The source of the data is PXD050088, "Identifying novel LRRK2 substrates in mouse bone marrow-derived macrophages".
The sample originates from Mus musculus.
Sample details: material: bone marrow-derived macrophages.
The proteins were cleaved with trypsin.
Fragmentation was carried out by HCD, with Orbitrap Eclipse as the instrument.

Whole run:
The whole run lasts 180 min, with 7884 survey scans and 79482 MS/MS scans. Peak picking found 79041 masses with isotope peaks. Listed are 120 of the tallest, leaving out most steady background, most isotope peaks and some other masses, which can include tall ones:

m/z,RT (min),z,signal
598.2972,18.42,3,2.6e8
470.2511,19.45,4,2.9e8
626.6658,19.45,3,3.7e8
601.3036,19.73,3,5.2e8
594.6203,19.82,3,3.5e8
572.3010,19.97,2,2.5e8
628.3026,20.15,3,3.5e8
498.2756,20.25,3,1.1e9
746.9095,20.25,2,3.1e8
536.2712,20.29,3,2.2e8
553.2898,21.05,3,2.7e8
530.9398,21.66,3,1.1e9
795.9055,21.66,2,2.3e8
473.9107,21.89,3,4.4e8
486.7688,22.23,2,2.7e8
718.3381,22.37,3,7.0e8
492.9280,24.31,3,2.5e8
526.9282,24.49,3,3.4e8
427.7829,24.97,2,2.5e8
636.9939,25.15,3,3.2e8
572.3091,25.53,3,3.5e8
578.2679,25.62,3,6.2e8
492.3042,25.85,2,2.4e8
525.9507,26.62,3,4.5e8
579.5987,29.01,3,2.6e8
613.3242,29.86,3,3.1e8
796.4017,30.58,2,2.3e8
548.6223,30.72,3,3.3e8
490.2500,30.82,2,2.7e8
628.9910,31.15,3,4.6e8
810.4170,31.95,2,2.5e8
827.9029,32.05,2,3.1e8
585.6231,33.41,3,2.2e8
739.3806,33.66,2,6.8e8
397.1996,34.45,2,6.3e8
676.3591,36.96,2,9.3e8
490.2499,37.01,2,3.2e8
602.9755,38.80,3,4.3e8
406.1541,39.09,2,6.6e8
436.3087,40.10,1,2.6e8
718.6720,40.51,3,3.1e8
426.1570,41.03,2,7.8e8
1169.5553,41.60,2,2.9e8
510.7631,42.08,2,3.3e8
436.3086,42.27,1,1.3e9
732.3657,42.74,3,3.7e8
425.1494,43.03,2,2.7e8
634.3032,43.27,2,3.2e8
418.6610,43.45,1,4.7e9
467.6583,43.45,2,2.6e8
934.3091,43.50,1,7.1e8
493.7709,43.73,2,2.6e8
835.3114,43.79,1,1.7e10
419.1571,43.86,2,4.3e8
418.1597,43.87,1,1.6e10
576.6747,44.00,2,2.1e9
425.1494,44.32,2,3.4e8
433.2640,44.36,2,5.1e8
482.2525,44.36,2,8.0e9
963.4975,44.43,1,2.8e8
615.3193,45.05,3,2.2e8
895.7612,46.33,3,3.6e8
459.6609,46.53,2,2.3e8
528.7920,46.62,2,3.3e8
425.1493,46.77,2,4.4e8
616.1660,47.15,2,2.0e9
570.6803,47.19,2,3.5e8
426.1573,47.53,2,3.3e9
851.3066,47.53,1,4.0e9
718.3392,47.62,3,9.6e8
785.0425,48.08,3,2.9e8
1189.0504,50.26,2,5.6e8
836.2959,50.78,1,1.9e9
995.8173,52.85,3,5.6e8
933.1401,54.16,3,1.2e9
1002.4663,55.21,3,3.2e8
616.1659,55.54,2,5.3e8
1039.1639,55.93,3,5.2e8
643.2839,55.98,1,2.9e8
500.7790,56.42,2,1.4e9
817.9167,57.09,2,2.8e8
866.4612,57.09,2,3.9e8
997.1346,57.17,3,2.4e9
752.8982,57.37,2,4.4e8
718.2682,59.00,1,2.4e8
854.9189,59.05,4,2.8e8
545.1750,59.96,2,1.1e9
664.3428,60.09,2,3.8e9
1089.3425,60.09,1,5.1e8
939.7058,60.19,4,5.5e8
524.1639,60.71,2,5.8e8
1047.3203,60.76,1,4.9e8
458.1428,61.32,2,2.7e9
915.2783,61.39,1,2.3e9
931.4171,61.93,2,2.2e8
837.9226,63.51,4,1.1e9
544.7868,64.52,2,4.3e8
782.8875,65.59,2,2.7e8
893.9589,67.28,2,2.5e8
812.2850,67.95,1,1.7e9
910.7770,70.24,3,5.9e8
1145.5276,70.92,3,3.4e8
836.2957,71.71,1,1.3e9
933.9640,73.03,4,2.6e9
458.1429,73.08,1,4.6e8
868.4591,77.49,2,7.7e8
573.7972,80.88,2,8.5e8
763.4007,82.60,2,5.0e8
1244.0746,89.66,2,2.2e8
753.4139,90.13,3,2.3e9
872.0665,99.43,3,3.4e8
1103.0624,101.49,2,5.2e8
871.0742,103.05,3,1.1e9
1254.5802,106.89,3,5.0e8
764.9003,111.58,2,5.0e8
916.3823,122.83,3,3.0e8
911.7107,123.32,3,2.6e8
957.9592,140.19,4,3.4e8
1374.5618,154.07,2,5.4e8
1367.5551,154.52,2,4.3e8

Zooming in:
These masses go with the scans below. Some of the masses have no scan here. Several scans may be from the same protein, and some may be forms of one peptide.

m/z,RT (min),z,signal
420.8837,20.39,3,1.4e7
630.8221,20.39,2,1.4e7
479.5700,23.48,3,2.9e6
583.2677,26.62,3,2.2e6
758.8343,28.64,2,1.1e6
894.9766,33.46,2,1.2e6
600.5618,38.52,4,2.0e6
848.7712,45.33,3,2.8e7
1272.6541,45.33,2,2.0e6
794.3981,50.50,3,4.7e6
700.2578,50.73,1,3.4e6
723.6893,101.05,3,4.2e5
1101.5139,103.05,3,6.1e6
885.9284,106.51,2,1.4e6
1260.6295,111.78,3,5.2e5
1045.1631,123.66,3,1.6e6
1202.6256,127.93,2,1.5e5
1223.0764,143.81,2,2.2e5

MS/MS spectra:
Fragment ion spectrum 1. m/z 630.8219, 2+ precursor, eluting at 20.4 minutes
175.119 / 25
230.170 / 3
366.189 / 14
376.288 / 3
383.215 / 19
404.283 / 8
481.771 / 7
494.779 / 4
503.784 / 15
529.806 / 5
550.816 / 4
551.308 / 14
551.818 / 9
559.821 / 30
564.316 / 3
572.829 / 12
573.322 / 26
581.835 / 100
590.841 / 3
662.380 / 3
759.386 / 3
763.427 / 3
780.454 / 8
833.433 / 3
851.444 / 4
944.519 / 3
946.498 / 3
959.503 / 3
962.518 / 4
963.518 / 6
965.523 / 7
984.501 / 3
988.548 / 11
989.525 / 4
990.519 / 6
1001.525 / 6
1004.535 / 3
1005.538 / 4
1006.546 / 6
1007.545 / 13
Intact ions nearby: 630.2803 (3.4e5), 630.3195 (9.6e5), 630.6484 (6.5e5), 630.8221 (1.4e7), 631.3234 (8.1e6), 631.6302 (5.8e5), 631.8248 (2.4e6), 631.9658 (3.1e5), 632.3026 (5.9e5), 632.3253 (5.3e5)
Call: (tmtpro)-VSGNTS(ph)RR
Reliability: strong
Not ruled out: (tmtpro)-VSGNT(ph)SRR (very weak)
Annotation under the best match:
  175.119 y1+
  376.288 a1+
  404.283 b1+
  494.779 b7-H3PO4++
  581.835 precursor-H3PO4++
  662.380 b4+
  759.386 y7-H3PO4+
  763.427 b5+
  988.548 b7-H3PO4+

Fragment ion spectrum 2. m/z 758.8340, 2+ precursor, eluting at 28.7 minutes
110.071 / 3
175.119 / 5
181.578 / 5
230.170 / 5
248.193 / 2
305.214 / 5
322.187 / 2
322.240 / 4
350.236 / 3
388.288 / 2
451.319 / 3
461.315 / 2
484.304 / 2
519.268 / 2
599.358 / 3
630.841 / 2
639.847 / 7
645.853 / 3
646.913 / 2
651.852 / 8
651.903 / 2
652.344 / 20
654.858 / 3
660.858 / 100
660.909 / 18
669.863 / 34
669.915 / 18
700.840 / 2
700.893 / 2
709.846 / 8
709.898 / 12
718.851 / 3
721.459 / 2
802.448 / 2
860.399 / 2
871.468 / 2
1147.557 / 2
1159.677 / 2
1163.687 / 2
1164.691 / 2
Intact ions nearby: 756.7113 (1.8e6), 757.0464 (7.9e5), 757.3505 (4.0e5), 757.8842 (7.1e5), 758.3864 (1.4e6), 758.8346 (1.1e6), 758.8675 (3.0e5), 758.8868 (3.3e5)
Call: (tmtpro)-RSQGS(ph)S(ph)QFR
Reliability: weak
Not ruled out: (tmtpro)-RS(ph)QGSS(ph)QFR (weak)
Annotation under the best match:
  175.119 y1+
  305.214 tag ion
  322.187 y2+
  461.315 b1+
  519.268 y4-H3PO4+
  709.846 precursor-H3PO4++
  802.448 b5-H3PO4+

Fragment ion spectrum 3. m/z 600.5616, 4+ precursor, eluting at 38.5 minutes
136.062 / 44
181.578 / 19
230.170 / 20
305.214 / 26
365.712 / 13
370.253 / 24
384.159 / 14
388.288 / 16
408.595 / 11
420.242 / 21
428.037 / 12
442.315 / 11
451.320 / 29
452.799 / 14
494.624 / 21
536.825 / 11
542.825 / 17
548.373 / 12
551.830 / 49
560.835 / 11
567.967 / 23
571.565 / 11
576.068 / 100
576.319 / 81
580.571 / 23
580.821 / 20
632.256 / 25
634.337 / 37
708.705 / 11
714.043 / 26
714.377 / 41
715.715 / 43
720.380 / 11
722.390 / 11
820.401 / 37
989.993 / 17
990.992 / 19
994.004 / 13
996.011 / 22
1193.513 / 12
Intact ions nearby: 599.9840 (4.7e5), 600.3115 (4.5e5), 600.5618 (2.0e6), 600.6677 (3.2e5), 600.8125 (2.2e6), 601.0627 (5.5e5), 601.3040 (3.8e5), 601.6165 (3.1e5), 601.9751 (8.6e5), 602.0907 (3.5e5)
Call: (tmtpro)-DVDADEEDS(ph)RK(tmtpro)K(tmtpro)
Reliability: very strong
Annotation:
  305.214 tag ion
  420.242 b1+
  442.315 y2++
  451.320 y1+
  576.068 precursor-H3PO4++++
  576.319 precursor-H3PO4++++ M+1
  634.337 b3+
  820.401 b5+
  1193.513 b8+

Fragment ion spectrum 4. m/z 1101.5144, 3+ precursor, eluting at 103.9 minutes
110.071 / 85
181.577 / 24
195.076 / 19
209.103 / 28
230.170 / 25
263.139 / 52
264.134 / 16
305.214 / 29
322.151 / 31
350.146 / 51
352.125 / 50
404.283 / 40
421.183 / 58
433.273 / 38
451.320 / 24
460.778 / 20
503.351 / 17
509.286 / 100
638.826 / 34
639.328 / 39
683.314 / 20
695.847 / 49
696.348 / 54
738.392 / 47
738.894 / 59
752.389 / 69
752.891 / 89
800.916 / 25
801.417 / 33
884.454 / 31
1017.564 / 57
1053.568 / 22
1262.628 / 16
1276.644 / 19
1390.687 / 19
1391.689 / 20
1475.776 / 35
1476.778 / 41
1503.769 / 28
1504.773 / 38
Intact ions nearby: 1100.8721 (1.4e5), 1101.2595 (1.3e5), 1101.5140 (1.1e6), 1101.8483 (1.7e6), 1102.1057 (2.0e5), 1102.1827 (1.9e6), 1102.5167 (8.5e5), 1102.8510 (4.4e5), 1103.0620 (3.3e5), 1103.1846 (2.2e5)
Call: (tmtpro)-VVGGRENGS(ph)DNLPPSPGSGDQTLPDHAPF picked at isotope +1
Reliability: very weak
Annotation:
  110.071 imm(H)
  263.139 y2+
  305.214 tag ion
  404.283 b1+
  503.351 b2+
  683.314 y6+

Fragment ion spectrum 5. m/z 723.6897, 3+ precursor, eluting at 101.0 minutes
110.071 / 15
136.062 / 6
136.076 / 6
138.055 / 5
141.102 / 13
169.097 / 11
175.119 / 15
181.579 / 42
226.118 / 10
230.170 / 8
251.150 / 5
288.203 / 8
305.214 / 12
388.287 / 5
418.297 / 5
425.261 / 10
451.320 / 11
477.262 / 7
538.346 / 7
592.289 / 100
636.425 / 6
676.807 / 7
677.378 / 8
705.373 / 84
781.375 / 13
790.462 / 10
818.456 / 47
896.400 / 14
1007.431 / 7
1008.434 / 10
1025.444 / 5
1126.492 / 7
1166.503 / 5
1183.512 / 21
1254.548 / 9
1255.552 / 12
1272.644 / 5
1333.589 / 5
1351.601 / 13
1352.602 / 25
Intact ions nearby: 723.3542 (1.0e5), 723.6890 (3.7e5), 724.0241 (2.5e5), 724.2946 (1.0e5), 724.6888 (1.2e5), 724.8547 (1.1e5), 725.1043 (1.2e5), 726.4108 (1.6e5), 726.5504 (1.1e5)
Call: (tmtpro)-GDDLLPAGTEDY(ph)IHIR
Reliability: very strong
Annotation:
  110.071 imm(H)
  136.076 imm(Y)
  141.102 int. PA-CO
  169.097 int. PA
  175.119 y1+
  226.118 int. PAG
  251.150 int. IH
  288.203 y2+
  305.214 tag ion
  425.261 y3+
  477.262 b2+
  538.346 y4+
  592.289 b3+
  677.378 a4+
  705.373 b4+
  781.375 y5+
  790.462 a5+
  818.456 b5+
  896.400 y6+
  1007.431 y7-H2O+
  1025.444 y7+
  1126.492 y8+
  1183.512 y9+
  1254.548 y10+
  1255.552 y10+ M+1
  1333.589 y11-H2O+
  1351.601 y11+

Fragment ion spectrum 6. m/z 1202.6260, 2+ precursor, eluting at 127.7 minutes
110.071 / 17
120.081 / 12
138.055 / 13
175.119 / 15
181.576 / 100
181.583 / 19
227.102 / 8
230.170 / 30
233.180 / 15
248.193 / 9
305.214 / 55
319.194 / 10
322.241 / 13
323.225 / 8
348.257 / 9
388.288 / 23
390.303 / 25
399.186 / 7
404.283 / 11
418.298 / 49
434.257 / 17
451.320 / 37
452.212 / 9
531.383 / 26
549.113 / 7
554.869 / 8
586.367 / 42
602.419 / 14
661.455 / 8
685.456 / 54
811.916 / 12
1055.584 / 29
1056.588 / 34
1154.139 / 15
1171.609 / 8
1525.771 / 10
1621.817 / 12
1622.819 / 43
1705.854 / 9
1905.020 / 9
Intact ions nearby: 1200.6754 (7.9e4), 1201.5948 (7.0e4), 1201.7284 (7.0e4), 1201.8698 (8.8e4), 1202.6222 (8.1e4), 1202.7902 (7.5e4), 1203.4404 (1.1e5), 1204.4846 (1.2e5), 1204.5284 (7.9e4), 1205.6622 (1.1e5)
Call: (tmtpro)-ILAT(ph)PPQEDAPSVDIANIR
Reliability: strong
Annotation:
  175.119 y1+
  305.214 tag ion
  390.303 a1+
  399.186 int. PSVD
  418.298 b1+
  452.212 int. PPQE
  531.383 b2+
  586.367 y5+
  602.419 b3+
  685.456 b4-H3PO4+
  1055.584 y10+
  1056.588 y10+ M+1
  1621.817 y15+
  1905.020 b16-H3PO4+

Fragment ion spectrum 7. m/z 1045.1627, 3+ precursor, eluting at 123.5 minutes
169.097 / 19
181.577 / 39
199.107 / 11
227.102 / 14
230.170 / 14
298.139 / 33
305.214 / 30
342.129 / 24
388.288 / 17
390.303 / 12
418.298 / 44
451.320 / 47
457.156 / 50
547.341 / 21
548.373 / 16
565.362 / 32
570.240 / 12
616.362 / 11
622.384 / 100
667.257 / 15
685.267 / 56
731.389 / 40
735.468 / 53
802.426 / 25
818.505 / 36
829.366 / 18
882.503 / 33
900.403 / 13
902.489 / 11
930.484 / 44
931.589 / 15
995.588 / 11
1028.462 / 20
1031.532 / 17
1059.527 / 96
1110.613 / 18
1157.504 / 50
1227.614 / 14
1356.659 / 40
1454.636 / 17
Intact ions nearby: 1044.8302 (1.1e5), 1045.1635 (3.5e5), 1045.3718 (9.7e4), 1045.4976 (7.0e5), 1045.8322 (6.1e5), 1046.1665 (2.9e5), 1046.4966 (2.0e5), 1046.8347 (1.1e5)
Call: (tmtpro)-IES(ph)DAQEPAEPEDDLDIM(ox)LGNK(tmtpro)
Reliability: very strong
Annotation:
  169.097 int. PA
  199.107 int. EP-CO
  227.102 int. EP
  298.139 int. EPA
  305.214 tag ion
  342.129 int. PED
  390.303 a1+
  418.298 b1+
  451.320 y1+
  457.156 int. PEDD
  547.341 b2+
  565.362 y2+
  570.240 int. PEDDL
  616.362 b3-H3PO4+
  622.384 y3+
  685.267 int. PEDDLD
  731.389 b4-H3PO4+
  735.468 y4+
  802.426 b5-H3PO4+
  818.505 y5-CH4SO+
  829.366 b4+
  882.503 y5+
  900.403 b5+
  930.484 b6-H3PO4+
  931.589 y6-CH4SO+
  995.588 y6+
  1028.462 b6+
  1059.527 b7-H3PO4+
  1110.613 y7+
  1157.504 b7+
  1227.614 b9-H3PO4+
  1356.659 b10-H3PO4+
  1454.636 b10+

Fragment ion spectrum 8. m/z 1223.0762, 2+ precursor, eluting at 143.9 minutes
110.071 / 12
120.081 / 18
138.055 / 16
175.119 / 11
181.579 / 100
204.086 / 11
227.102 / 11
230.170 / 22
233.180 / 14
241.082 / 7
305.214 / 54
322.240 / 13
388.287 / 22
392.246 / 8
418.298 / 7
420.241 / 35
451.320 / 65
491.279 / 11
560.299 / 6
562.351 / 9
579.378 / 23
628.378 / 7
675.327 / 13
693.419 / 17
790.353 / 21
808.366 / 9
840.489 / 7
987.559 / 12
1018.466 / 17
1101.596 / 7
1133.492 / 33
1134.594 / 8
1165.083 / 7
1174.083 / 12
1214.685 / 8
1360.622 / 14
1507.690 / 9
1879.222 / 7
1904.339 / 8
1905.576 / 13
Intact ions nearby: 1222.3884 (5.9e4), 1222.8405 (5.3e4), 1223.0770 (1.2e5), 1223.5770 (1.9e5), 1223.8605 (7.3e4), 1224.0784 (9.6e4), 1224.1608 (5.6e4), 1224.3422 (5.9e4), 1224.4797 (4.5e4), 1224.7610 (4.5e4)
Call: (tmtpro)-DAS(ph)DDLDDLNFFNQK(tmtpro)
Reliability: very strong
Annotation:
  120.081 imm(F)
  305.214 tag ion
  392.246 a1+
  420.241 b1+
  451.320 y1+
  491.279 b2+
  560.299 b3-H3PO4+
  562.351 y2-NH3+
  579.378 y2+
  675.327 b4-H3PO4+
  693.419 y3+
  790.353 b5-H3PO4+
  840.489 y4+
  987.559 y5+
  1018.466 b7-H3PO4+
  1101.596 y6+
  1133.492 b8-H3PO4+
  1174.083 precursor-H3PO4++
  1214.685 y7+
  1360.622 b10-H3PO4+
  1507.690 b11-H3PO4+

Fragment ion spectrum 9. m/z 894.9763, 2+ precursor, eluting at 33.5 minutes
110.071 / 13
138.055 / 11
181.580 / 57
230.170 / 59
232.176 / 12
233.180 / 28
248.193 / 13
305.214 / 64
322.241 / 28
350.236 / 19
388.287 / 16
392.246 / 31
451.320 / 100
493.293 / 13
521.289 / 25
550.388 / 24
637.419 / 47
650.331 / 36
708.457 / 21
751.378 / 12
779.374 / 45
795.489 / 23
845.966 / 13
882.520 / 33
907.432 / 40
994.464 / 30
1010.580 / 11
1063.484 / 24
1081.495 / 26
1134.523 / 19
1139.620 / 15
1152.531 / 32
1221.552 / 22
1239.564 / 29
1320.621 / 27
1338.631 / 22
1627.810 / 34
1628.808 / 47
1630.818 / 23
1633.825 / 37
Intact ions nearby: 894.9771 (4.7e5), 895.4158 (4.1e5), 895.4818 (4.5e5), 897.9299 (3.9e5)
Call: (tmtpro)-SEEEQSSASVK(tmtpro)
Reliability: very strong
Annotation:
  305.214 tag ion
  392.246 b1+
  451.320 y1+
  493.293 a2+
  521.289 b2+
  550.388 y2+
  637.419 y3+
  650.331 b3+
  708.457 y4+
  751.378 a4+
  779.374 b4+
  795.489 y5+
  882.520 y6+
  907.432 b5+
  994.464 b6+
  1010.580 y7+
  1063.484 b7-H2O+
  1081.495 b7+
  1134.523 b8-H2O+
  1139.620 y8+
  1152.531 b8+
  1221.552 b9-H2O+
  1239.564 b9+
  1320.621 b10-H2O+
  1338.631 b10+

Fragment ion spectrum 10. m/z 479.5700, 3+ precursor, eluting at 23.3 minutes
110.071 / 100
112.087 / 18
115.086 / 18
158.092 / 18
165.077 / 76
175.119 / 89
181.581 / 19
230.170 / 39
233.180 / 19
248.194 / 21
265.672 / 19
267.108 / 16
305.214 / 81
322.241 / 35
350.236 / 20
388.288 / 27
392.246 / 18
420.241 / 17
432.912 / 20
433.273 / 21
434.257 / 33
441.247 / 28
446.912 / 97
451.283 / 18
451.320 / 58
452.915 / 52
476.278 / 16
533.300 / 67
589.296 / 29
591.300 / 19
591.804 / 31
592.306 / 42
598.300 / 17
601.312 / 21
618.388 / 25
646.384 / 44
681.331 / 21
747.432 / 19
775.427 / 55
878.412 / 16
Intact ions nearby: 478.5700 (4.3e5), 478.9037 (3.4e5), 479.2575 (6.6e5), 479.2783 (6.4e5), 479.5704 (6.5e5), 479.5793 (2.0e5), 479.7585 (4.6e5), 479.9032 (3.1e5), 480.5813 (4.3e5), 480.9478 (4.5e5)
Call: (tmtpro)-RS(ph)QGSSQFR
Reliability: strong
Annotation:
  112.087 imm(R-NH3)
  158.092 y1-NH3+
  175.119 y1+
  265.672 b2-H3PO4++
  305.214 tag ion
  446.912 precursor-H3PO4+++
  681.331 y6+
  878.412 y8-H3PO4+

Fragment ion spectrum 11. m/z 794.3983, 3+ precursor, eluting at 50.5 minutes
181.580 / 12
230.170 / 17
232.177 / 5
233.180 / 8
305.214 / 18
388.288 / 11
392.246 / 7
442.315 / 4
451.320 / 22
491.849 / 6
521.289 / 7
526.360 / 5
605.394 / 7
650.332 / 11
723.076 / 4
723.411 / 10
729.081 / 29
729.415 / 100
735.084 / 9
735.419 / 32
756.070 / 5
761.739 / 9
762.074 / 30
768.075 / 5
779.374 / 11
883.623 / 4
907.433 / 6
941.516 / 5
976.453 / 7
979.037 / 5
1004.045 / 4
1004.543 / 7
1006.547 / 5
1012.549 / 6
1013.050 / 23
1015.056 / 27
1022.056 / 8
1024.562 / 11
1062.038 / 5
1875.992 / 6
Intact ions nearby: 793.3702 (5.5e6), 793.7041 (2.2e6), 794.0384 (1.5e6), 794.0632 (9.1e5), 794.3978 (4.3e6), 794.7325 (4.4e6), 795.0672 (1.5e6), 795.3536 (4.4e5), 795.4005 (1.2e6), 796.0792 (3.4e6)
Relative to scan 9, this peptide measures about 592.24 Da heavier. Recurring here: scan 9's b1+, b2+, b3+, b4+, b5+ and y1+.
Call: (tmtpro)-SEEEQS(ph)SAS(ph)VK(tmtpro)K(tmtpro)
Reliability: strong
Not ruled out: (tmtpro)-SEEEQS(ph)S(ph)ASVK(tmtpro)K(tmtpro) (very weak)
Annotation under the best match:
  305.214 tag ion
  392.246 b1+
  442.315 y2++
  451.320 y1+
  491.849 y3++
  521.289 b2+
  526.360 y4-H3PO4++
  605.394 y6-H3PO4++
  650.332 b3+
  761.739 precursor-H3PO4+++
  779.374 b4+
  883.623 y2+
  907.433 b5+
  976.453 b6-H3PO4+

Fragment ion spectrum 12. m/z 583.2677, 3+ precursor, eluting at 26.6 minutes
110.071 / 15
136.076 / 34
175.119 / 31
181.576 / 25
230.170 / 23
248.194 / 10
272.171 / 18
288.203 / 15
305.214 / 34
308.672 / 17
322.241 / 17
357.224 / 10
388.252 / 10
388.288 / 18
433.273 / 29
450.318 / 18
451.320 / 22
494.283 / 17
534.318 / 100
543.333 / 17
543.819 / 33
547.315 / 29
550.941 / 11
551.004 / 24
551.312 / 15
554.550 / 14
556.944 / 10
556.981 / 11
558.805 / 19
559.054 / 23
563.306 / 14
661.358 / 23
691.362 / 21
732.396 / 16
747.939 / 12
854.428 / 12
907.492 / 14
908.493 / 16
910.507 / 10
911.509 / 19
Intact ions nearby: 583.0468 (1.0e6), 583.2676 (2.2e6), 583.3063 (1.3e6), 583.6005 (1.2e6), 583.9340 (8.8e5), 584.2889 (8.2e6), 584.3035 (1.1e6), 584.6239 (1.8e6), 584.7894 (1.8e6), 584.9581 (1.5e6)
Call: (tmtpro)-QNNAYNM(ox)HS(ph)IR
Reliability: very strong
Annotation:
  110.071 imm(H)
  136.076 imm(Y)
  175.119 y1+
  288.203 y2+
  305.214 tag ion
  357.224 y3-H3PO4+
  433.273 b1+
  494.283 y4-H3PO4+
  547.315 b2+
  661.358 b3+
  732.396 b4+

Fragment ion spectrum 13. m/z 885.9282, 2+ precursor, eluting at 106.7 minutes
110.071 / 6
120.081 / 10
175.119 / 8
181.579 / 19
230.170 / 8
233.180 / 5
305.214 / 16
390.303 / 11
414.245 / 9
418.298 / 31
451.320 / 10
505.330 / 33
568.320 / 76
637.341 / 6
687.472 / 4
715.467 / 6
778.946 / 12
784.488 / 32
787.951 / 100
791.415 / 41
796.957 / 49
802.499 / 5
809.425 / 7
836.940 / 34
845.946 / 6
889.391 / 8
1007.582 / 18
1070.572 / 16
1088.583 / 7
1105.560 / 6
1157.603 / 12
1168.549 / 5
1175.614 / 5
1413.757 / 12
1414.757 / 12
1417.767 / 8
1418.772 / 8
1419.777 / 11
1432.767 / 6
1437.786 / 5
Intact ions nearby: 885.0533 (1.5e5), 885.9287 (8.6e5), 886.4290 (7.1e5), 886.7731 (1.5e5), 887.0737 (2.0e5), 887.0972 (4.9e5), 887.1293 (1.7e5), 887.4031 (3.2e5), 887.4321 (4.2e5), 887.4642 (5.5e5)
Call: (tmtpro)-LSPLS(ph)PGS(ph)PGPAAR
Reliability: very strong
Annotation:
  175.119 y1+
  305.214 tag ion
  390.303 a1+
  414.245 y4+
  418.298 b1+
  505.330 b2+
  568.320 y6+
  637.341 y7-H3PO4+
  687.472 a4+
  715.467 b4+
  784.488 b5-H3PO4+
  791.415 y9-H3PO4+
  836.940 precursor-H3PO4++
  889.391 y9+
  1105.560 b8-H3PO4+
  1168.549 y12-H3PO4+

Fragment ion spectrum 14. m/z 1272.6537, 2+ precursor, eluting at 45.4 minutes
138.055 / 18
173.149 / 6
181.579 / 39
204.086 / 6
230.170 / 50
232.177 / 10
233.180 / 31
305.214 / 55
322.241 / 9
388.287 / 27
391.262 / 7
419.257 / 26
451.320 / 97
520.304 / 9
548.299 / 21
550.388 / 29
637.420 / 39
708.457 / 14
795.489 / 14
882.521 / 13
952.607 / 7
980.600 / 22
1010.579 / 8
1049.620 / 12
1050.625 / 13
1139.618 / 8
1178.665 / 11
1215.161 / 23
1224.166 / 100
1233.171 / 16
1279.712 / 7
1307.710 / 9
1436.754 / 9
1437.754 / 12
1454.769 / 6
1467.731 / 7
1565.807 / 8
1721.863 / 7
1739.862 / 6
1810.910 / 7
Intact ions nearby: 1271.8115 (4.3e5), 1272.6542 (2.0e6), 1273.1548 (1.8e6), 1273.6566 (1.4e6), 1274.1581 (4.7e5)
Against scan 9, this peptide measures about 755.35 Da heavier. The peaks in common include scan 9's y1+, y2+, y3+, y4+, y5+, y6+, y7+ and y8+.
Call: (tmtpro)-NEK(tmtpro)S(ph)EEEQSSASVK(tmtpro)
Reliability: very strong
Annotation:
  305.214 tag ion
  391.262 a1+
  419.257 b1+
  451.320 y1+
  520.304 a2+
  548.299 b2+
  550.388 y2+
  637.420 y3+
  708.457 y4+
  795.489 y5+
  882.521 y6+
  952.607 a3+
  980.600 b3+
  1010.579 y7+
  1049.620 b4-H3PO4+
  1050.625 b4-H3PO4+ M+1
  1139.618 y8+
  1178.665 b5-H3PO4+
  1307.710 b6-H3PO4+
  1436.754 b7-H3PO4+
  1437.754 b7-H3PO4+ M+1

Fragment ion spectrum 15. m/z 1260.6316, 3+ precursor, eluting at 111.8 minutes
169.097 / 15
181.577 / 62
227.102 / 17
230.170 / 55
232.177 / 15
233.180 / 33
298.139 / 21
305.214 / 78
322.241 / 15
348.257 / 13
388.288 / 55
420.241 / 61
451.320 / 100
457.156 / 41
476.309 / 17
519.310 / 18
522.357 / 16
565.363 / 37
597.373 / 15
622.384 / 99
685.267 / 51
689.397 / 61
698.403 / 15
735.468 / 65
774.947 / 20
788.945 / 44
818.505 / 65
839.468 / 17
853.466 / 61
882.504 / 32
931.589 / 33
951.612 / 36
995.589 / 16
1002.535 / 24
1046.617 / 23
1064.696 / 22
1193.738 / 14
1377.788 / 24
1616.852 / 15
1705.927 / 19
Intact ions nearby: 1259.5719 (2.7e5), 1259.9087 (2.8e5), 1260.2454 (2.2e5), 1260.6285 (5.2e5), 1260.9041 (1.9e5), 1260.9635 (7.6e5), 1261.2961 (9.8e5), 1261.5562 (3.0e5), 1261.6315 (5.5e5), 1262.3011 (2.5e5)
Relative to scan 7, this peptide measures about 646.41 Da heavier. The peaks in common include scan 7's y1+, y2+, y3+, y4+, y5+ and y6+. Moved by the same mass: scan 7's b1+ to 1064.696 (b4+ here), b2+ to 1193.738 (b5+ here).
Call: (tmtpro)-DVK(tmtpro)IES(ph)DAQEPAEPEDDLDIM(ox)LGNK(tmtpro)
Reliability: very strong
Annotation:
  169.097 int. PA
  227.102 int. EP
  298.139 int. EPA
  305.214 tag ion
  420.241 b1+
  451.320 y1+
  457.156 int. PEDD
  476.309 b3++
  519.310 b2+
  565.363 y2+
  597.373 b5++
  622.384 y3+
  685.267 int. PEDDLD
  689.397 b7-H3PO4++
  735.468 y4+
  788.945 b9-H3PO4++
  818.505 y5-CH4SO+
  853.466 b10-H3PO4++
  882.504 y5+
  931.589 y6-CH4SO+
  951.612 b3+
  995.589 y6+
  1046.617 y7-CH4SO+
  1064.696 b4+
  1193.738 b5+
  1377.788 b7-H3PO4+
  1705.927 b10-H3PO4+

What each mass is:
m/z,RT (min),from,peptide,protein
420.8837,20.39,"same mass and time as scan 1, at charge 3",(tmtpro)-VSGNTS(ph)RR (site uncertain),Hnrnpc
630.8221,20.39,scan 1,(tmtpro)-VSGNTS(ph)RR (site uncertain),Hnrnpc
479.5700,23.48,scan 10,(tmtpro)-RS(ph)QGSSQFR,Ppp2r5a
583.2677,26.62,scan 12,(tmtpro)-QNNAYNM(ox)HS(ph)IR,Ppp2r5a
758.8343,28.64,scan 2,(tmtpro)-RSQGS(ph)S(ph)QFR (site uncertain),Ppp2r5a
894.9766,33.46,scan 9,(tmtpro)-SEEEQSSASVK(tmtpro),Hnrnpc
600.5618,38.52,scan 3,(tmtpro)-DVDADEEDS(ph)RK(tmtpro)K(tmtpro),Eif2s2
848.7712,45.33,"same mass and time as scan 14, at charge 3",(tmtpro)-NEK(tmtpro)S(ph)EEEQSSASVK(tmtpro),Hnrnpc
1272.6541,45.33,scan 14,(tmtpro)-NEK(tmtpro)S(ph)EEEQSSASVK(tmtpro),Hnrnpc
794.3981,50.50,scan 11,(tmtpro)-SEEEQS(ph)SAS(ph)VK(tmtpro)K(tmtpro) (site uncertain),Hnrnpc
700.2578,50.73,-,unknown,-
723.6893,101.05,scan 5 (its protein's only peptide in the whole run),(tmtpro)-GDDLLPAGTEDY(ph)IHIR,Eif1b (or a close relative) (rests on one peptide)
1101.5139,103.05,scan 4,(tmtpro)-VVGGRENGS(ph)DNLPPSPGSGDQTLPDHAPF picked at isotope +1 (only a guess),"Tpd52l2, if the peptide is right"
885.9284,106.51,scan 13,(tmtpro)-LSPLS(ph)PGS(ph)PGPAAR,Aebp2
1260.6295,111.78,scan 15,(tmtpro)-DVK(tmtpro)IES(ph)DAQEPAEPEDDLDIM(ox)LGNK(tmtpro),Eif2s2
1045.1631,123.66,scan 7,(tmtpro)-IES(ph)DAQEPAEPEDDLDIM(ox)LGNK(tmtpro),Eif2s2
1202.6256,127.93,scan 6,(tmtpro)-ILAT(ph)PPQEDAPSVDIANIR,Tkt
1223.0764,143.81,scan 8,(tmtpro)-DAS(ph)DDLDDLNFFNQK(tmtpro),Eif2s2

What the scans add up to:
- Scans 1, 9, 11 and 14: 4 peptides of Heterogeneous nuclear ribonucleoproteins C1/C2 (Hnrnpc, Q9Z204). These scans cover residues 161-168 and 238-252 of its 313 residues.
- Scans 2, 10 and 12: 2 peptides of Serine/threonine-protein phosphatase 2A 56 kDa regulatory subunit alpha isoform (Ppp2r5a, Q6PD03). These scans cover residues 37-45 and 470-480 of its 486 residues.
- Scans 3, 7, 8 and 15: 4 peptides of Eukaryotic translation initiation factor 2 subunit 2 (Eif2s2, Q99L45). These scans cover residues 53-79 and 100-124 of its 331 residues.